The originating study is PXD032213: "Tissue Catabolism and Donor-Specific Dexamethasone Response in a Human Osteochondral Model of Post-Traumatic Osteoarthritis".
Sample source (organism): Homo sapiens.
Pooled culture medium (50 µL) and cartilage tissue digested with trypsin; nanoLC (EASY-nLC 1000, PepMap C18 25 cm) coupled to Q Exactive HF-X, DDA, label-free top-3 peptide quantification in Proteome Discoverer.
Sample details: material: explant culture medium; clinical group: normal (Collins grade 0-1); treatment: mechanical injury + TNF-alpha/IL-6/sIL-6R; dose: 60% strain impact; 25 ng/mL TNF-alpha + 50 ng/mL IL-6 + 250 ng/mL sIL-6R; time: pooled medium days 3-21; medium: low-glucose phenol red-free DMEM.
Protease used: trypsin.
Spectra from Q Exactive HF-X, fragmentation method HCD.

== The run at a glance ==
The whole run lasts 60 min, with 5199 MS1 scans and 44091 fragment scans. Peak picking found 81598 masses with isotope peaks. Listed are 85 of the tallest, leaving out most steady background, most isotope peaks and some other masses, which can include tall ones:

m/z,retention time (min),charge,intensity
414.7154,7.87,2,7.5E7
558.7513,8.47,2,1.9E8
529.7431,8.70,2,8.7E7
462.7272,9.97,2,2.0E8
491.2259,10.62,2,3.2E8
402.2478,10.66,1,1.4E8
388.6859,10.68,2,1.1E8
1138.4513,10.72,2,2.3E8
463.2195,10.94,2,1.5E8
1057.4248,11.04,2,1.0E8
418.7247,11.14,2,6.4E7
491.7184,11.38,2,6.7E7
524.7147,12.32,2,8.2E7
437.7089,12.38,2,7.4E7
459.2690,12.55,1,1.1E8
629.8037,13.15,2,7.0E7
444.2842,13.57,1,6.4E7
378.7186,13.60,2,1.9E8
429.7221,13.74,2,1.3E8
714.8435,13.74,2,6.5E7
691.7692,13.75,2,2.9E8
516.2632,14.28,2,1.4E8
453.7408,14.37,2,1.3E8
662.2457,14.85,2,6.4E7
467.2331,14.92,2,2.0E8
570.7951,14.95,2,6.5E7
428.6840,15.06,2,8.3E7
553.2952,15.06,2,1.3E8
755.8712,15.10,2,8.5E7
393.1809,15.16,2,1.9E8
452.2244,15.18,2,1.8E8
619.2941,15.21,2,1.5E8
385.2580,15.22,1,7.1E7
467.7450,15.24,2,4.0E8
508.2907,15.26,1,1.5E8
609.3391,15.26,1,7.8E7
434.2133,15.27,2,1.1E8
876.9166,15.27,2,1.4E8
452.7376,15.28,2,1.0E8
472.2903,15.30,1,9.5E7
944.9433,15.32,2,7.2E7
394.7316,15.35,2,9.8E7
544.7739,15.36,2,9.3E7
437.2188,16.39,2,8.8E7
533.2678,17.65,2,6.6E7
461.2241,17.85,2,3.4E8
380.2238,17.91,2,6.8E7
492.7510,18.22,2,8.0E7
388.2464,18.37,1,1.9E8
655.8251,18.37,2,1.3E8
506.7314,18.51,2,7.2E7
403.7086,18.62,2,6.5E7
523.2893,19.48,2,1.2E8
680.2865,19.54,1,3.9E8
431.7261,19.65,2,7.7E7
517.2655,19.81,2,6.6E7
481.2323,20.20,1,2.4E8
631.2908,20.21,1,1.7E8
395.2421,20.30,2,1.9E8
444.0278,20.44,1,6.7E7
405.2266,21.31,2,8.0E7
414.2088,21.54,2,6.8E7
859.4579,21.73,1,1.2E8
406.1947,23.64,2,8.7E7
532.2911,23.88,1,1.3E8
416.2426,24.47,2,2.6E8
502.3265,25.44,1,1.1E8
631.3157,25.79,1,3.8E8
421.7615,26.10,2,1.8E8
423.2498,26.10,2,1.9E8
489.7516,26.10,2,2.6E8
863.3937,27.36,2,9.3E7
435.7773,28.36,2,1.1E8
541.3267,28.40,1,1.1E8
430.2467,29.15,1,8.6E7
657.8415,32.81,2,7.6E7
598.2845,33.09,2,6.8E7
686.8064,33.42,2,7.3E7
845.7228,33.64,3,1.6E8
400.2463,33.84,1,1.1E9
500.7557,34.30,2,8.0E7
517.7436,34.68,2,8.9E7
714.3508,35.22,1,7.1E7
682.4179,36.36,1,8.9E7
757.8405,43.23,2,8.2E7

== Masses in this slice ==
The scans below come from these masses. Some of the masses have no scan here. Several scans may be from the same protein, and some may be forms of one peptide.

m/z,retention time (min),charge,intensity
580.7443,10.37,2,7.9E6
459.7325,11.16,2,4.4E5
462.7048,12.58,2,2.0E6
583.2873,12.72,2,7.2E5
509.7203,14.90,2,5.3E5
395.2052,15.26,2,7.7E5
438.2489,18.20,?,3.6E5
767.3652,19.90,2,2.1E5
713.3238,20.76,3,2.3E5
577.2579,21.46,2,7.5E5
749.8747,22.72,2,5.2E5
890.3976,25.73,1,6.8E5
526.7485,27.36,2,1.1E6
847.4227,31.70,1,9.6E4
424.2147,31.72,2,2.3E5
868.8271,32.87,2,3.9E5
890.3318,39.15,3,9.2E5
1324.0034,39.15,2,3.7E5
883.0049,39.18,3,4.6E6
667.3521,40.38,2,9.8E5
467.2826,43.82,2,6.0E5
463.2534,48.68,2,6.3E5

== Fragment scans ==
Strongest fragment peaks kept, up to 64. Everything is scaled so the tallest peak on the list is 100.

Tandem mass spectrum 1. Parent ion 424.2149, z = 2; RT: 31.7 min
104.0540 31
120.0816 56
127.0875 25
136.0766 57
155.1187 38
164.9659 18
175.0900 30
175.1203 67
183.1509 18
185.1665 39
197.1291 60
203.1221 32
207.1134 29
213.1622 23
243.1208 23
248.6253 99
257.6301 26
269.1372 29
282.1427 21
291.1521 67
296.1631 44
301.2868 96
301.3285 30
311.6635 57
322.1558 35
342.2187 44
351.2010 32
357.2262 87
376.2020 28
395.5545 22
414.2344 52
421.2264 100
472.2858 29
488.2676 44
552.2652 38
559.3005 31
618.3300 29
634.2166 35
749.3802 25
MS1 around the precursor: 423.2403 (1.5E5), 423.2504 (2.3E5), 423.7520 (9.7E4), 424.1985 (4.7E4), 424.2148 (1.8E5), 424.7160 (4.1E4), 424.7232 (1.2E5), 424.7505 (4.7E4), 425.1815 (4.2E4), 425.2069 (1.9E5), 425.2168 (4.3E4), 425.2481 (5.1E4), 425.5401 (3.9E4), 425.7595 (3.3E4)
Matched peaks: 175.1203 = y1, 322.1558 = y2, 421.2264 = y3, 552.2652 = y4, 296.1631 = b3, 357.2262 = y3-CH4SO, 488.2676 = y4-CH4SO, 207.1134 = b2-H2O, 197.1291 = a2, 104.0540 = imm. M
Best candidate: [Gln->pyro-Glu]-QLAMVM[Oxidation]R [very high]
Source protein: Glia-derived nexin (SERPINE2, P07093)

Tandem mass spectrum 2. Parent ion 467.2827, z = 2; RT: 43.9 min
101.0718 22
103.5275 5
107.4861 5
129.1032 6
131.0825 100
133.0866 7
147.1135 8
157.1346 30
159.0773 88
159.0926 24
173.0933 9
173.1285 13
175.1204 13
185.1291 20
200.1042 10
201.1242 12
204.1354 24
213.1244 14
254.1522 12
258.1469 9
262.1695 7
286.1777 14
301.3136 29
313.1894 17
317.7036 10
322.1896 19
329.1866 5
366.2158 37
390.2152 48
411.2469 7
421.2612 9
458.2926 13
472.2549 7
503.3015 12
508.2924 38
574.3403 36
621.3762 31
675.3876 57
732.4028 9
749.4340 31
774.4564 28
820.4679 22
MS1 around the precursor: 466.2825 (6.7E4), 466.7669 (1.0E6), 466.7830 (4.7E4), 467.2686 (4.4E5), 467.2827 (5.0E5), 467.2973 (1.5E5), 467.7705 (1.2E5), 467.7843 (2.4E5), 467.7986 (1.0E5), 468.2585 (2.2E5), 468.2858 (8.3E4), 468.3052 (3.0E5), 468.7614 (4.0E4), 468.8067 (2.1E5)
Matched peaks: 175.1204 = y1, 322.1896 = y2, 421.2612 = y3, 508.2924 = y4, 621.3762 = y5, 749.4340 = y6, 820.4679 = y7, 185.1291 = b2, 313.1894 = b3, 732.4028 = y6-NH3, 366.2158 = y6-H2O^2, 157.1346 = a2, 329.1866 = int(QLS), 101.0718 = imm. Q
Best candidate: LAQLSVFR [very high]
Source protein: Glia-derived nexin (SERPINE2, P07093)

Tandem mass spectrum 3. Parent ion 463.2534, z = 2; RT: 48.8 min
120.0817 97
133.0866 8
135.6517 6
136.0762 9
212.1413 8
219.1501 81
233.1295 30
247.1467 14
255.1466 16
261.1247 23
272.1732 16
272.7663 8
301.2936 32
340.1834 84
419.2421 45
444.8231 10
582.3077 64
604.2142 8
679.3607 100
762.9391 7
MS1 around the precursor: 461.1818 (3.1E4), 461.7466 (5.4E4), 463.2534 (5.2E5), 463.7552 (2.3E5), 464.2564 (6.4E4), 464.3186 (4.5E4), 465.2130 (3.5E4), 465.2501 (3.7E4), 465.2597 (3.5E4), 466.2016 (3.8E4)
Matched peaks: 272.1732 = y2, 419.2421 = y3, 582.3077 = y4, 679.3607 = y5, 340.1834 = y5^2, 247.1467 = b2, 255.1466 = y2-NH3, 219.1501 = a2, 233.1295 = int(PY-CO), 261.1247 = int(PY), 120.0817 = imm. F, 136.0762 = imm. Y
Best candidate: VFPYFPR [very high]
Source protein: Hyaluronan and proteoglycan link protein 1 (HAPLN1, P10915)

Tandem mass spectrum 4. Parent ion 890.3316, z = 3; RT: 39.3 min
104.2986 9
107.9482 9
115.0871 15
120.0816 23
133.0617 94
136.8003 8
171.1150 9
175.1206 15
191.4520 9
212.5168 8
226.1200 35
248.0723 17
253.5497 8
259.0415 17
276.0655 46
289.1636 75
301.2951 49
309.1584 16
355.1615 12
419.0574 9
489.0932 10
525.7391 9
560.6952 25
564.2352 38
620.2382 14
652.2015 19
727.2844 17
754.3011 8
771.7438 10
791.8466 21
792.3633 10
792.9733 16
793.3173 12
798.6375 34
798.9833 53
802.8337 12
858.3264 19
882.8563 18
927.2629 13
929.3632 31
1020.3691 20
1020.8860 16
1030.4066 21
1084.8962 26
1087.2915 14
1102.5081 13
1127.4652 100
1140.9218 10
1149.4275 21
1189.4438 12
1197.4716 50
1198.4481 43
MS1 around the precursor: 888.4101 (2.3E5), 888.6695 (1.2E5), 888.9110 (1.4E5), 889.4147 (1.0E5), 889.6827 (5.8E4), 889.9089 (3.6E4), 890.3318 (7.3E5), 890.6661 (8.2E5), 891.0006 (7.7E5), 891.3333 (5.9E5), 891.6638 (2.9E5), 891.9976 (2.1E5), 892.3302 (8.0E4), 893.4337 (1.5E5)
Matched peaks: 175.1206 = y1, 289.1636 = y2, 727.2844 = y5, 858.3264 = y6, 929.3632 = y7, 1030.4066 = y8, 1127.4652 = y9, 564.2352 = y9^2, 791.8466 = y13^2, 1084.8962 = y17^2, 1197.4716 = y19^2, 798.6375 = y19^3, 276.0655 = b2, 652.2015 = b5, 927.2629 = b7, 1087.2915 = b8, 248.0723 = a2, 226.1200 = int(PQ), 309.1584 = int(PPN), 120.0816 = imm. F
Best candidate: DC[Carbamidomethyl]PQEC[Carbamidomethyl]DC[Carbamidomethyl]PPNFPTAMYC[Carbamidomethyl]DNR plus a sodium ion in place of a proton (+21.982 Da), site not determined [high]
Source protein: Fibromodulin (FMOD, Q06828)

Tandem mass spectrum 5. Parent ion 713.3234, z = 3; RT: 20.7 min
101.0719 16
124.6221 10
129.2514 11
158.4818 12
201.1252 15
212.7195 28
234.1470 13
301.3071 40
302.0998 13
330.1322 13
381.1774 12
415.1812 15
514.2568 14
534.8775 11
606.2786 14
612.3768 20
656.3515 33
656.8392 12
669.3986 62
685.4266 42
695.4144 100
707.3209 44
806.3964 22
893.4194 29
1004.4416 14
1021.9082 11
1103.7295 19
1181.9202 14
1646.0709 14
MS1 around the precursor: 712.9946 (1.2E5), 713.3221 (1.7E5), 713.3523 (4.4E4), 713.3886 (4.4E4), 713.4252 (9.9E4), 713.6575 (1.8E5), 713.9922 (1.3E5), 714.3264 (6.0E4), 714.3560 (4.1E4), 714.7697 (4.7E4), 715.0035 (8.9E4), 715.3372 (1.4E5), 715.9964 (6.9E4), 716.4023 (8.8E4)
Matched peaks: 234.1470 = y2, 606.2786 = y5, 707.3209 = y6, 806.3964 = y7, 330.1322 = b3, 514.2568 = b5, 302.0998 = int(DN[Deamidated]A), 101.0719 = imm. Q
Best candidate: VDN[Deamidated]ALQSGN[Deamidated]SQESVTEQDSK [low]; VDN[Deamidated]ALQSGNSQ[Deamidated]ESVTEQDSK [very low]; VDN[Deamidated]ALQ[Deamidated]SGNSQESVTEQDSK [very low]
These differ only in where the modification sits.
Source protein: Immunoglobulin kappa light chain (P0DOX7) (or a close relative)

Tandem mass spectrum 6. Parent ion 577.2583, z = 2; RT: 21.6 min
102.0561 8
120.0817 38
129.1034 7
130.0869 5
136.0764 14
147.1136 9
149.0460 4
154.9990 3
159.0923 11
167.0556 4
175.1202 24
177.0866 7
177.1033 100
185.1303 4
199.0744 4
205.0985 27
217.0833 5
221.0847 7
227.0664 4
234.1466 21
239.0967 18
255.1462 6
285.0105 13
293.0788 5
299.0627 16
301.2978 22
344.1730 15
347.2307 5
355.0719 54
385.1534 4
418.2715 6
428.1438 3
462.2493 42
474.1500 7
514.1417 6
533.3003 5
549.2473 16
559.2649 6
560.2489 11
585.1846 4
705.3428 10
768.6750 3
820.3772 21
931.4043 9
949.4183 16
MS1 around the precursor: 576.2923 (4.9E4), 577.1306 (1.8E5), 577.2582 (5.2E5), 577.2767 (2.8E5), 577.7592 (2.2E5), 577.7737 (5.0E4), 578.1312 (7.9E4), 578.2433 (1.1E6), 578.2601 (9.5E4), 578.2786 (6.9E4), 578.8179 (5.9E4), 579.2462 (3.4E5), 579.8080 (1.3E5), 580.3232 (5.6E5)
Matched peaks: 147.1136 = y1, 234.1466 = y2, 347.2307 = y3, 418.2715 = y4, 533.3003 = y5, 705.3428 = y7, 820.3772 = y8, 949.4183 = y9, 205.0985 = b2, 129.1034 = y1-H2O, 130.0869 = y1-NH3, 344.1730 = y7-H2O^2, 931.4043 = y9-H2O, 177.1033 = a2, 185.1303 = int(AI), 102.0561 = imm. E, 120.0817 = imm. F
Best candidate: GFEDGDDAISK [very high]
Source protein: Matrix extracellular phosphoglycoprotein (MEPE, Q9NQ76)

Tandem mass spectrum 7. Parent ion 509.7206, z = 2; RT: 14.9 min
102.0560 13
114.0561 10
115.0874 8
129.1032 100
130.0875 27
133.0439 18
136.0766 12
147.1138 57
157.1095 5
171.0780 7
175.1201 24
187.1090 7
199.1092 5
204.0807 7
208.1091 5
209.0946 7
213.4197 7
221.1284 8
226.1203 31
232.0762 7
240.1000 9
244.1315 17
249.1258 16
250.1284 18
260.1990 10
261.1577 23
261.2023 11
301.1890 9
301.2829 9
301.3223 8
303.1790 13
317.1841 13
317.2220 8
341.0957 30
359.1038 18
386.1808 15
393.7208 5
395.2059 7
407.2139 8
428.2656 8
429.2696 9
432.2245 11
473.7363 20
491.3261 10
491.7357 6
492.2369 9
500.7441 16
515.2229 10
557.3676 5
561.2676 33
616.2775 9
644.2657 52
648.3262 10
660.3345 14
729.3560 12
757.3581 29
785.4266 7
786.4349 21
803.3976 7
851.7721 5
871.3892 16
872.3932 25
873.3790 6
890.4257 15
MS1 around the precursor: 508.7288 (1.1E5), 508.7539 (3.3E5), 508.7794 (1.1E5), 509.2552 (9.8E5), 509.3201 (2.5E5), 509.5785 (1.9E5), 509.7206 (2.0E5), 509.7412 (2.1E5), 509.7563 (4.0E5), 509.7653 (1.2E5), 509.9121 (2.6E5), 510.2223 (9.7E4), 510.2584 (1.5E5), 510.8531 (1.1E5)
Matched peaks: 175.1201 = y1, 303.1790 = y2, 432.2245 = y3, 561.2676 = y4, 660.3345 = y5, 359.1038 = b3, 157.1095 = y1-H2O, 341.0957 = b3-H2O, 171.0780 = a2, 102.0560 = imm. E, 133.0439 = imm. C(cam)
Best candidate: [Gln->pyro-Glu]-QSC[Carbamidomethyl]VEEQR [very high]
Source protein: Matrix extracellular phosphoglycoprotein (MEPE, Q9NQ76)

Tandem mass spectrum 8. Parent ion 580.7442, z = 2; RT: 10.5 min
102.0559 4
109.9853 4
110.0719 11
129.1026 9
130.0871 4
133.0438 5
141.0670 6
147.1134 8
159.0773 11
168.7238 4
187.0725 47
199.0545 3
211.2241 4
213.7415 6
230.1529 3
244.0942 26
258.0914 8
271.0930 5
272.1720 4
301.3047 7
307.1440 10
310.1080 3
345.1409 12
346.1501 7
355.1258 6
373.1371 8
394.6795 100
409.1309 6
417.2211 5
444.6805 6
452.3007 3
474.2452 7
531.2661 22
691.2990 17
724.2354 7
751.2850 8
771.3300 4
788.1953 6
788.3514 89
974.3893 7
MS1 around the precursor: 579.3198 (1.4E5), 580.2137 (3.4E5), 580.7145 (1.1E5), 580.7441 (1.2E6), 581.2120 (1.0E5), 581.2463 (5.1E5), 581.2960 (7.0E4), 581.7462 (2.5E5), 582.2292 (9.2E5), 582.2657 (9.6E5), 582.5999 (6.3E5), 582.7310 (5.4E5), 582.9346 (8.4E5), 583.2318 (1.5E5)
Matched peaks: 417.2211 = y5, 474.2452 = y6, 531.2661 = y7, 691.2990 = y8, 346.1501 = y8^2, 788.3514 = y9, 394.6795 = y9^2, 187.0725 = b2, 244.0942 = b3, 373.1371 = b4, 771.3300 = y9-NH3, 355.1258 = b4-H2O, 159.0773 = a2, 345.1409 = a4, 258.0914 = int(PC[Carbamidomethyl]), 102.0559 = imm. E, 133.0438 = imm. C(cam)
Best candidate: GEGEPC[Carbamidomethyl]GGGGAGR [very high]
Source protein: Insulin-like growth factor-binding protein 7 (IGFBP7, Q16270)

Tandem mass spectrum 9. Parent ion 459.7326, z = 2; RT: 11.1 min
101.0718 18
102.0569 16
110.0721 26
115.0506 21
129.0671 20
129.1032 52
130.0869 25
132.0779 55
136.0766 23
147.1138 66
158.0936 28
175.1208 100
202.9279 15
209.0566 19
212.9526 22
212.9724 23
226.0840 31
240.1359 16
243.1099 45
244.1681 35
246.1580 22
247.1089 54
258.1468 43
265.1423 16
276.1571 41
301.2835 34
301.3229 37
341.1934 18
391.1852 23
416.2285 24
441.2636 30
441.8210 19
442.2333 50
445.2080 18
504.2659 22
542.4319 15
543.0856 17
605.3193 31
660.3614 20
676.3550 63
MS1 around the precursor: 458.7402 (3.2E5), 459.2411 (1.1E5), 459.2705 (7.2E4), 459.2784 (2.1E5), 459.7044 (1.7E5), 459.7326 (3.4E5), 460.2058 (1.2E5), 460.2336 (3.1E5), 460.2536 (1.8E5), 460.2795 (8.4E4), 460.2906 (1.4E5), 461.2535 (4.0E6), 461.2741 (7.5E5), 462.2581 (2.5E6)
Matched peaks: 147.1138 = y1, 276.1571 = y2, 391.1852 = y3, 504.2659 = y4, 605.3193 = y5, 676.3550 = y6, 243.1099 = b2, 129.1032 = y1-H2O, 130.0869 = y1-NH3, 258.1468 = y2-H2O, 226.0840 = b2-NH3, 101.0718 = imm. Q, 102.0569 = imm. E
Best candidate: NQATLN[Deamidated]EK [very high]
Source protein: Matrix extracellular phosphoglycoprotein (MEPE, Q9NQ76)

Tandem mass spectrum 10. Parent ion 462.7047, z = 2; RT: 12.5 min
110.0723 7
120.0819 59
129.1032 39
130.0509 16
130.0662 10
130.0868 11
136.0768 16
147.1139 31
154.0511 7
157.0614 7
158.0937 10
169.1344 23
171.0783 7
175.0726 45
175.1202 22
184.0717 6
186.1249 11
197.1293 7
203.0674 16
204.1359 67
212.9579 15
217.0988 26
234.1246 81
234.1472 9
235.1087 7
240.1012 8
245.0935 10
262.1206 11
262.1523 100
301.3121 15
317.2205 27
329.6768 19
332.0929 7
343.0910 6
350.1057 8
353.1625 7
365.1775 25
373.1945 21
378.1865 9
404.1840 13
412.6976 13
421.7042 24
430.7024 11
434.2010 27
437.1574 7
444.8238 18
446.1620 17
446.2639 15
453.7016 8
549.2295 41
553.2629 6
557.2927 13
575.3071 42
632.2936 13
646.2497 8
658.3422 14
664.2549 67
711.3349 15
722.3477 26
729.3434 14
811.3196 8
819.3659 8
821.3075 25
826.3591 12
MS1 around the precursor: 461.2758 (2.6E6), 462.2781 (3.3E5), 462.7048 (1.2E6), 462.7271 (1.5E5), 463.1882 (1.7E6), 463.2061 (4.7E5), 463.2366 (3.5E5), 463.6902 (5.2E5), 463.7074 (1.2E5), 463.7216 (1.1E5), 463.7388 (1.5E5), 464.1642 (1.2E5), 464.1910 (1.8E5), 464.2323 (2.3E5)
Matched peaks: 147.1139 = y1, 204.1359 = y2, 317.2205 = y3, 446.2639 = y4, 575.3071 = y5, 722.3477 = y6, 203.0674 = b2, 350.1057 = b3, 129.1032 = y1-H2O, 130.0868 = y1-NH3, 186.1249 = y2-H2O, 557.2927 = y5-H2O, 658.3422 = y6-CH4SO, 353.1625 = y6-NH3^2, 332.0929 = b3-H2O, 175.0726 = a2, 453.7016 = parent-H2O^2
Best candidate: DSM[Oxidation]EELGK [very high]
Source protein: Fibroblast growth factor-binding protein 2 (FGFBP2, Q9BYJ0)

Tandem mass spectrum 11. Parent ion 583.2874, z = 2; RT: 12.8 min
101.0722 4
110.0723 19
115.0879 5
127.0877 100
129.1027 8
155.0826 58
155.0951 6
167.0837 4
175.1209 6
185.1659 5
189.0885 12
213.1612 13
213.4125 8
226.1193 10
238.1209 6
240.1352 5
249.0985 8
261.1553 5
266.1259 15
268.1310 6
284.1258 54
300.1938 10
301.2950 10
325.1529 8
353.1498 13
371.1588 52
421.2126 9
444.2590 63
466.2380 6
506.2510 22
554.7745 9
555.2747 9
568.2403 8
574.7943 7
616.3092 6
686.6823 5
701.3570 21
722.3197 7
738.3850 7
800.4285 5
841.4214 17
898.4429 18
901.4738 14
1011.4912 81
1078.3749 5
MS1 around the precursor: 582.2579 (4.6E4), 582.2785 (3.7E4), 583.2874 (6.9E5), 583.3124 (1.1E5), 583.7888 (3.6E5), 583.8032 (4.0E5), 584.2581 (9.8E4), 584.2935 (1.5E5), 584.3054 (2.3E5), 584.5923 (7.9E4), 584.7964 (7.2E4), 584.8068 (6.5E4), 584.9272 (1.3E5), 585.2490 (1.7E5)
Matched peaks: 175.1209 = y1, 444.2590 = y4, 616.3092 = y6, 841.4214 = y8, 421.2126 = y8^2, 898.4429 = y9, 1011.4912 = y10, 506.2510 = y10^2, 554.7745 = y11^2, 155.0826 = b2, 268.1310 = b3, 325.1529 = b4, 722.3197 = b8, 127.0877 = a2, 240.1352 = a3, 226.1193 = int(PQ), 568.2403 = int(P[Oxidation]GPQGD), 101.0722 = imm. Q, 555.2747 = y11^2 isotope
Best candidate: GPP[Oxidation]GPQGDP[Oxidation]GVR [moderate]
Source protein: Collagen alpha-1(VII) chain (COL7A1, Q02388), if the peptide is right

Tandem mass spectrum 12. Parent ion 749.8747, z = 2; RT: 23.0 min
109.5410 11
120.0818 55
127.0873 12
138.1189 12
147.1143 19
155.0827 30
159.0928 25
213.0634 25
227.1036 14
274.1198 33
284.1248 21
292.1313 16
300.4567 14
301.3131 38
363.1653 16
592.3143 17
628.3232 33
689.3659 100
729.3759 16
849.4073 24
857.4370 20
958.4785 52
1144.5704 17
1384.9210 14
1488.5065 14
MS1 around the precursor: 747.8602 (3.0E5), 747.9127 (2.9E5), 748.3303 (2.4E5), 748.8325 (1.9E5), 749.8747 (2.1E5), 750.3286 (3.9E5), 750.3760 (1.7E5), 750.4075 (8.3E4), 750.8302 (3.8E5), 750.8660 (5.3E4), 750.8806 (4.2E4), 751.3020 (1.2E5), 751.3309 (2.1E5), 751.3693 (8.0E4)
Matched peaks: 628.3232 = y5, 729.3759 = y6, 857.4370 = y7, 958.4785 = y8, 1144.5704 = y10, 155.0827 = b2, 284.1248 = b3, 127.0873 = a2
Best candidate: GPEASVTQTPVC[Carbamidomethyl]PR [very high]
Source protein: Collagen alpha-1(VII) chain (COL7A1, Q02388)
Looks chimeric with: GSFAC[Carbamidomethyl]QC[Carbamidomethyl]PPGYQK/2 at m/z 750.33, with 147.1143 = y1, 292.1313 = b3, 363.1653 = b4, 592.3143 = y5, 689.3659 = y6

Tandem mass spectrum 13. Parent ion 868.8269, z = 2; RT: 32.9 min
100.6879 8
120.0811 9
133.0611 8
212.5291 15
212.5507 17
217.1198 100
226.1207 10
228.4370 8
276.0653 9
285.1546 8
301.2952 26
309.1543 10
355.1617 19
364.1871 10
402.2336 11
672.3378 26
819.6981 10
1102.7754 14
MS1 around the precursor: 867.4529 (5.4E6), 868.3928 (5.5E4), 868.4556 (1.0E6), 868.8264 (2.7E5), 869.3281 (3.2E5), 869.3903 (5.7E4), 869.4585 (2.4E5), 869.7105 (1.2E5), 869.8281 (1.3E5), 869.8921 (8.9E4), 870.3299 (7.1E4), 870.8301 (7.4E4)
Matched peaks: 217.1198 = y2, 364.1871 = y3, 672.3378 = y6, 276.0653 = b2, 226.1207 = int(PQ), 309.1543 = int(PPN), 355.1617 = int(PQE), 120.0811 = imm. F
Best candidate: DC[Carbamidomethyl]PQEC[Carbamidomethyl]DC[Carbamidomethyl]PPNFPT [high]
Source protein: Fibromodulin (FMOD, Q06828)

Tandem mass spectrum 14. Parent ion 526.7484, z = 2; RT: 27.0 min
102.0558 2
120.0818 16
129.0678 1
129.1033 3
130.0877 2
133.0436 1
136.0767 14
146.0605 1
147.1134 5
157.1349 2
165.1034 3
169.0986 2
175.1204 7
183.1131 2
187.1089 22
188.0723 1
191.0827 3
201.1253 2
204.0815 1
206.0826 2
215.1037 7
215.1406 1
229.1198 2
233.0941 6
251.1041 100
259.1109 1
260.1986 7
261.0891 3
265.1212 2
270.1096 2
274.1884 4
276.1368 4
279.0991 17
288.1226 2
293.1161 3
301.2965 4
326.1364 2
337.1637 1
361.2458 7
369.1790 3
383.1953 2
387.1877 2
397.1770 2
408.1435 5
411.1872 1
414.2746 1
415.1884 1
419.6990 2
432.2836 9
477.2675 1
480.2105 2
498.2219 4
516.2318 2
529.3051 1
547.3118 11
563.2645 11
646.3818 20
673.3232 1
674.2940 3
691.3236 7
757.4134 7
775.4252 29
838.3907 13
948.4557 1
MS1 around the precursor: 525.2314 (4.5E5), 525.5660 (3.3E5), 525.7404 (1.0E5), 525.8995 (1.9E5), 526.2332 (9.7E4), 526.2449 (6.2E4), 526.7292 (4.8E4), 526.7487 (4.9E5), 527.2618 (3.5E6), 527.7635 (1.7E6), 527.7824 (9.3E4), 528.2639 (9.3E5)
Matched peaks: 175.1204 = y1, 274.1884 = y2, 563.2645 = y4, 691.3236 = y5, 838.3907 = y6, 419.6990 = y6^2, 215.1037 = b2, 674.2940 = y5-NH3, 337.1637 = y5-H2O^2, 411.1872 = y6-NH3^2, 187.1089 = a2, 102.0558 = imm. E, 120.0818 = imm. F, 133.0436 = imm. C(cam)
Best candidate: DVFQC[Carbamidomethyl]EVR [very high]
Source protein: Glia-derived nexin (SERPINE2, P07093)
Looks chimeric with: DYEVDATLK/2 at m/z 527.26, with 147.1134 = y1, 260.1986 = y2, 279.0991 = b2, 361.2458 = y3, 408.1435 = b3, 432.2836 = y4, 547.3118 = y5, 646.3818 = y6, 775.4252 = y7

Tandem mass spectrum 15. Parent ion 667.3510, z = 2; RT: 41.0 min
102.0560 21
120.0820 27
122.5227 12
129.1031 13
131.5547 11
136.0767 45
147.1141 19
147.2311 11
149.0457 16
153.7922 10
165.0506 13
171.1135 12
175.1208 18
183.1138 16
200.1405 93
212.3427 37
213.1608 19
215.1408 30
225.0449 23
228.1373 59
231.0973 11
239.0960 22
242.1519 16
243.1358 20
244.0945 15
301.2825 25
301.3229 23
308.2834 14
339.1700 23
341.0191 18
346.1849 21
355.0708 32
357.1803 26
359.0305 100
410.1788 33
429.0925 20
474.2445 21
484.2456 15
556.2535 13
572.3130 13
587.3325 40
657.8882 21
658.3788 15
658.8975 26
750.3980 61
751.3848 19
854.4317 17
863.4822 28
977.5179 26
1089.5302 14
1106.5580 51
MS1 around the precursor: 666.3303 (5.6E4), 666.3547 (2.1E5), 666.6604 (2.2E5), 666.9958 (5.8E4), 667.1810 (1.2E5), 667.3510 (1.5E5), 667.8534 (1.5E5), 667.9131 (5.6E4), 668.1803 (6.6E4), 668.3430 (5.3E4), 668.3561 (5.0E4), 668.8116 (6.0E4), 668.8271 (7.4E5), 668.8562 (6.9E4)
Matched peaks: 175.1208 = y1, 346.1849 = y3, 474.2445 = y4, 587.3325 = y5, 750.3980 = y6, 863.4822 = y7, 977.5179 = y8, 1106.5580 = y9, 228.1373 = b2, 357.1803 = b3, 1089.5302 = y9-NH3, 339.1700 = b3-H2O, 200.1405 = a2, 215.1408 = int(LE-CO), 242.1519 = int(LQ), 243.1358 = int(LE), 244.0945 = int(EN), 102.0560 = imm. E, 136.0767 = imm. Y
Best candidate: NLENLYLQGNR [very high]
Source protein: Fibromodulin (FMOD, Q06828)

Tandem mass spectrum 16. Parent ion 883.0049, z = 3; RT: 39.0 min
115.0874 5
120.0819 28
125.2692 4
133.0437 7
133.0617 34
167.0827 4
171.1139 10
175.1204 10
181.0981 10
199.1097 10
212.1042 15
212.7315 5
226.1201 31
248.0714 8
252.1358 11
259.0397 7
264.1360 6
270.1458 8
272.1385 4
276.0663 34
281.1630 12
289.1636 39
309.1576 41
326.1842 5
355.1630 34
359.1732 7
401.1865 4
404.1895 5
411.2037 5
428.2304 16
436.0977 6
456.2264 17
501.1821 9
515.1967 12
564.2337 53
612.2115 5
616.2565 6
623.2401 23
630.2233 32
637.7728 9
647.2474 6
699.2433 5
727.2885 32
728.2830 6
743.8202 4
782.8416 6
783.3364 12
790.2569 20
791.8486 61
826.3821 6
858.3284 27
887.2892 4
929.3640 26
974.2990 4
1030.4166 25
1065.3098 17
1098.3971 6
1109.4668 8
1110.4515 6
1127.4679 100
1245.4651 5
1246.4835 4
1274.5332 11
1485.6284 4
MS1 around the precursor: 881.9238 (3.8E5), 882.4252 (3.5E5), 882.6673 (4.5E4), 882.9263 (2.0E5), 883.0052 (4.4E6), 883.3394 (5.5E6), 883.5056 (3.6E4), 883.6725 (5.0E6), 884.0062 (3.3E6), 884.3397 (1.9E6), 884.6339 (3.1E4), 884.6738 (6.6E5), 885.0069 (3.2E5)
Compared with scan 4, this peptide measures about 21.98 Da lighter. Recurring here: scan 4's y2, y5, y6, y7, y8, y9, y9^2 and y13^2. Shifted by that mass: that scan's b5 to 630.2233, b8 to 1065.3098.
Matched peaks: 175.1204 = y1, 289.1636 = y2, 404.1895 = y3, 727.2885 = y5, 858.3284 = y6, 929.3640 = y7, 1030.4166 = y8, 1127.4679 = y9, 564.2337 = y9^2, 1274.5332 = y10, 637.7728 = y10^2, 1485.6284 = y12, 791.8486 = y13^2, 276.0663 = b2, 501.1821 = b4, 630.2233 = b5, 790.2569 = b6, 1065.3098 = b8, 272.1385 = y2-NH3, 1109.4668 = y9-H2O, 1110.4515 = y9-NH3, 782.8416 = y13-H2O^2, 783.3364 = y13-NH3^2, 612.2115 = b5-H2O, 248.0714 = a2, 171.1139 = int(PT-CO), 181.0981 = int(PT-H2O), 199.1097 = int(PT), 212.1042 = int(PN), 226.1201 = int(PQ), 252.1358 = int(PTA-H2O), 270.1458 = int(PTA), 309.1576 = int(PPN), 355.1630 = int(PQE), 359.1732 = int(PNF), 401.1865 = int(PTAM), 436.0977 = int(C[Carbamidomethyl]DC[Carbamidomethyl]), 456.2264 = int(PPNF), 515.1967 = int(C[Carbamidomethyl]PQE), 120.0819 = imm. F, 133.0437 = imm. C(cam)
Best candidate: DC[Carbamidomethyl]PQEC[Carbamidomethyl]DC[Carbamidomethyl]PPNFPTAMYC[Carbamidomethyl]DNR [very high]
Source protein: Fibromodulin (FMOD, Q06828)

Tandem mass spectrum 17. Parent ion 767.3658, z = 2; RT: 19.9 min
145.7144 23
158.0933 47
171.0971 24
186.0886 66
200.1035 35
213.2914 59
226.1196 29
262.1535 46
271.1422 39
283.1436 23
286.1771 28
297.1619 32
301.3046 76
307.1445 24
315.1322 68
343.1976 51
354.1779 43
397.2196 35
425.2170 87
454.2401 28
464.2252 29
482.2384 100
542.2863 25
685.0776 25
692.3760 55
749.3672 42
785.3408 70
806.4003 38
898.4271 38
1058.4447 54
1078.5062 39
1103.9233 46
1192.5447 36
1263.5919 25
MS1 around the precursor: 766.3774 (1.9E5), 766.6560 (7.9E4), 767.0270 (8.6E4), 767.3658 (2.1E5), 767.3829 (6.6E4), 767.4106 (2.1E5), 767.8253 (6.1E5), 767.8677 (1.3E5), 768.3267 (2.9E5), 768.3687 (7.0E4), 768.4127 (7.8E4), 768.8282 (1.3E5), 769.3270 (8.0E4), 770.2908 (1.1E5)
Matched peaks: 307.1445 = y2, 1078.5062 = y10, 1192.5447 = y12, 1263.5919 = y13, 200.1035 = b3, 271.1422 = b4
Best candidate: AGAAAGGP[Oxidation]GVSGVC[Carbamidomethyl]VC[Carbamidomethyl]K [very low]
Source protein: Insulin-like growth factor-binding protein 7 (IGFBP7, Q16270), if the peptide is right

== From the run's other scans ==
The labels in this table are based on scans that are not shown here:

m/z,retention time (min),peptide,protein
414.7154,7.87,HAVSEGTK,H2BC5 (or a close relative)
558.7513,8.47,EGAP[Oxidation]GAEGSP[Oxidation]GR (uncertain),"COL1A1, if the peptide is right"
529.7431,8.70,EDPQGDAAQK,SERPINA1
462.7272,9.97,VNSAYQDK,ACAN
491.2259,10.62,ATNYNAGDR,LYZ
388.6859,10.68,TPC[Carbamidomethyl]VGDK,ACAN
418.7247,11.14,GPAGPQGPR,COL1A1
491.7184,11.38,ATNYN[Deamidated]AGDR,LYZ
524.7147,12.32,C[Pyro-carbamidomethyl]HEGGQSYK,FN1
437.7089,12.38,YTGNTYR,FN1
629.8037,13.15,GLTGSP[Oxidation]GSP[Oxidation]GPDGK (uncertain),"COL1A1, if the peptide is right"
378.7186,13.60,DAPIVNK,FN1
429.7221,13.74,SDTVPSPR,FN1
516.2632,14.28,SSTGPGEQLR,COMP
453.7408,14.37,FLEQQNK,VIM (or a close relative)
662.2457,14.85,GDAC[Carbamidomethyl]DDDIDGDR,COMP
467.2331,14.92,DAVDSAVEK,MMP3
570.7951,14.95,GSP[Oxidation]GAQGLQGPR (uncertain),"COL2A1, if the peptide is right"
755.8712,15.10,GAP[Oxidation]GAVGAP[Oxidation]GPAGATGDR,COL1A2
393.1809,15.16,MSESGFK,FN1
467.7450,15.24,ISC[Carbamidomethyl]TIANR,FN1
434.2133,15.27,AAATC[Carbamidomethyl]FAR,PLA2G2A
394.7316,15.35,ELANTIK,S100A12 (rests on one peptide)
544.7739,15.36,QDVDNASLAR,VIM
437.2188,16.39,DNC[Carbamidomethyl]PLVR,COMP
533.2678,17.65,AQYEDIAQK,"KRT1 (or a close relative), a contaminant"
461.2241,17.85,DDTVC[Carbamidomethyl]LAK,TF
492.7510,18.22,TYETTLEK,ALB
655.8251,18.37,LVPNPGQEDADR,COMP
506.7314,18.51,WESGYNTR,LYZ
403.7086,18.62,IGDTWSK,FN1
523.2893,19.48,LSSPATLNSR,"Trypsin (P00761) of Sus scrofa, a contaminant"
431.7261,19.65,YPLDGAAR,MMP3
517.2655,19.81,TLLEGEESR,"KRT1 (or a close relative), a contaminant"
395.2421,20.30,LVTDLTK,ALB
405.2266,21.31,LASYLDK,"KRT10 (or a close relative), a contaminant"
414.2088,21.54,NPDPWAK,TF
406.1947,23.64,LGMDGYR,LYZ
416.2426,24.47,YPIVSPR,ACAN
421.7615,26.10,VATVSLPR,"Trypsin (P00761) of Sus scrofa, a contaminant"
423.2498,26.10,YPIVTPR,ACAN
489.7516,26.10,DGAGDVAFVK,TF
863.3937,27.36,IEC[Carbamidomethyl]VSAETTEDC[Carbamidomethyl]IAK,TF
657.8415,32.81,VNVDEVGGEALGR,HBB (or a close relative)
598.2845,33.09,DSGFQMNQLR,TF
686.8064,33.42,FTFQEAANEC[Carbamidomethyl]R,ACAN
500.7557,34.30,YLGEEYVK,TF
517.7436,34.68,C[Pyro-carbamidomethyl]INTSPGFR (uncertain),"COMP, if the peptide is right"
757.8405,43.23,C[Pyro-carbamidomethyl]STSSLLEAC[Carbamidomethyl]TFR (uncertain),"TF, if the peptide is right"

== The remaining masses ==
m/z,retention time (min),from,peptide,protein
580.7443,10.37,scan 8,GEGEPC[Carbamidomethyl]GGGGAGR,IGFBP7
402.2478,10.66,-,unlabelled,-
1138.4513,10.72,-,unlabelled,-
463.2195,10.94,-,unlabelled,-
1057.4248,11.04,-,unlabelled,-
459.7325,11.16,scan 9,NQATLN[Deamidated]EK,MEPE
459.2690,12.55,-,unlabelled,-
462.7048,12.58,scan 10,DSM[Oxidation]EELGK,FGFBP2
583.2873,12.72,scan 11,GPP[Oxidation]GPQGDP[Oxidation]GVR (uncertain),"COL7A1, if the peptide is right"
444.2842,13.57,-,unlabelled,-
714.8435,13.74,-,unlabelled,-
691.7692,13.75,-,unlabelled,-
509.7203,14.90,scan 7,[Gln->pyro-Glu]-QSC[Carbamidomethyl]VEEQR,MEPE
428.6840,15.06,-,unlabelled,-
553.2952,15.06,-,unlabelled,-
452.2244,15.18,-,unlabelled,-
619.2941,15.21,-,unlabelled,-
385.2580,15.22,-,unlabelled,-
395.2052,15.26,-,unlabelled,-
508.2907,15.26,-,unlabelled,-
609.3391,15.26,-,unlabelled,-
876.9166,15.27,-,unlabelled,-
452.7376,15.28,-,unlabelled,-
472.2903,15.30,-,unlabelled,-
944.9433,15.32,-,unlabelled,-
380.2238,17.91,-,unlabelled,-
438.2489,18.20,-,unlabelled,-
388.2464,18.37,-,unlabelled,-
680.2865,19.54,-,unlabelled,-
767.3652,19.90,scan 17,AGAAAGGP[Oxidation]GVSGVC[Carbamidomethyl]VC[Carbamidomethyl]K (only a guess),"IGFBP7, if the peptide is right"
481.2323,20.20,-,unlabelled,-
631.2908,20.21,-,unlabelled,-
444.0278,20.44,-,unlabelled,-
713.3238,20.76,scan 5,VDN[Deamidated]ALQSGN[Deamidated]SQESVTEQDSK (site uncertain),Immunoglobulin kappa light chain (P0DOX7) (or a close relative)
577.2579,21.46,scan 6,GFEDGDDAISK,MEPE
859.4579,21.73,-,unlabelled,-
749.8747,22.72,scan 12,GPEASVTQTPVC[Carbamidomethyl]PR,COL7A1
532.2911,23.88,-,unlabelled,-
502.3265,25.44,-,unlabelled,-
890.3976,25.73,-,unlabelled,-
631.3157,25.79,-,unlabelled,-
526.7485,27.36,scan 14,DVFQC[Carbamidomethyl]EVR,SERPINE2
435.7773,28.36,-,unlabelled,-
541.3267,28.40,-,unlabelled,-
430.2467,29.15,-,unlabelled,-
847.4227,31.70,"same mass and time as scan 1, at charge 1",[Gln->pyro-Glu]-QLAMVM[Oxidation]R,SERPINE2
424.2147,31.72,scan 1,[Gln->pyro-Glu]-QLAMVM[Oxidation]R,SERPINE2
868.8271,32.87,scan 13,DC[Carbamidomethyl]PQEC[Carbamidomethyl]DC[Carbamidomethyl]PPNFPT,FMOD
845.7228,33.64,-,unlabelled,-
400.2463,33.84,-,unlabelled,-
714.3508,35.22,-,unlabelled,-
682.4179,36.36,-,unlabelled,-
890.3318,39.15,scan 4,DC[Carbamidomethyl]PQEC[Carbamidomethyl]DC[Carbamidomethyl]PPNFPTAMYC[Carbamidomethyl]DNR with a sodium ion in place of a proton (+21.982 Da) (unlocalised),FMOD
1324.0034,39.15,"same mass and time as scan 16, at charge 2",DC[Carbamidomethyl]PQEC[Carbamidomethyl]DC[Carbamidomethyl]PPNFPTAMYC[Carbamidomethyl]DNR,FMOD
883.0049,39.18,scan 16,DC[Carbamidomethyl]PQEC[Carbamidomethyl]DC[Carbamidomethyl]PPNFPTAMYC[Carbamidomethyl]DNR,FMOD
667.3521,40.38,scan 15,NLENLYLQGNR,FMOD
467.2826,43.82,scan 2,LAQLSVFR,SERPINE2
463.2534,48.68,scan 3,VFPYFPR,HAPLN1

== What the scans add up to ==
- Scans 1, 2 and 14: 3 peptides of Glia-derived nexin (SERPINE2, P07093). These scans cover residues 76-82, 132-139 and 220-227 of its 398 residues.
- Scans 4, 13, 15 and 16: 3 peptides of Fibromodulin (FMOD, Q06828). These scans cover residues 75-95 and 314-324 of its 376 residues.
- Scans 6, 7 and 9: 3 peptides of Matrix extracellular phosphoglycoprotein (MEPE, Q9NQ76). These scans cover residues 29-36, 125-135 and 417-424 of its 525 residues.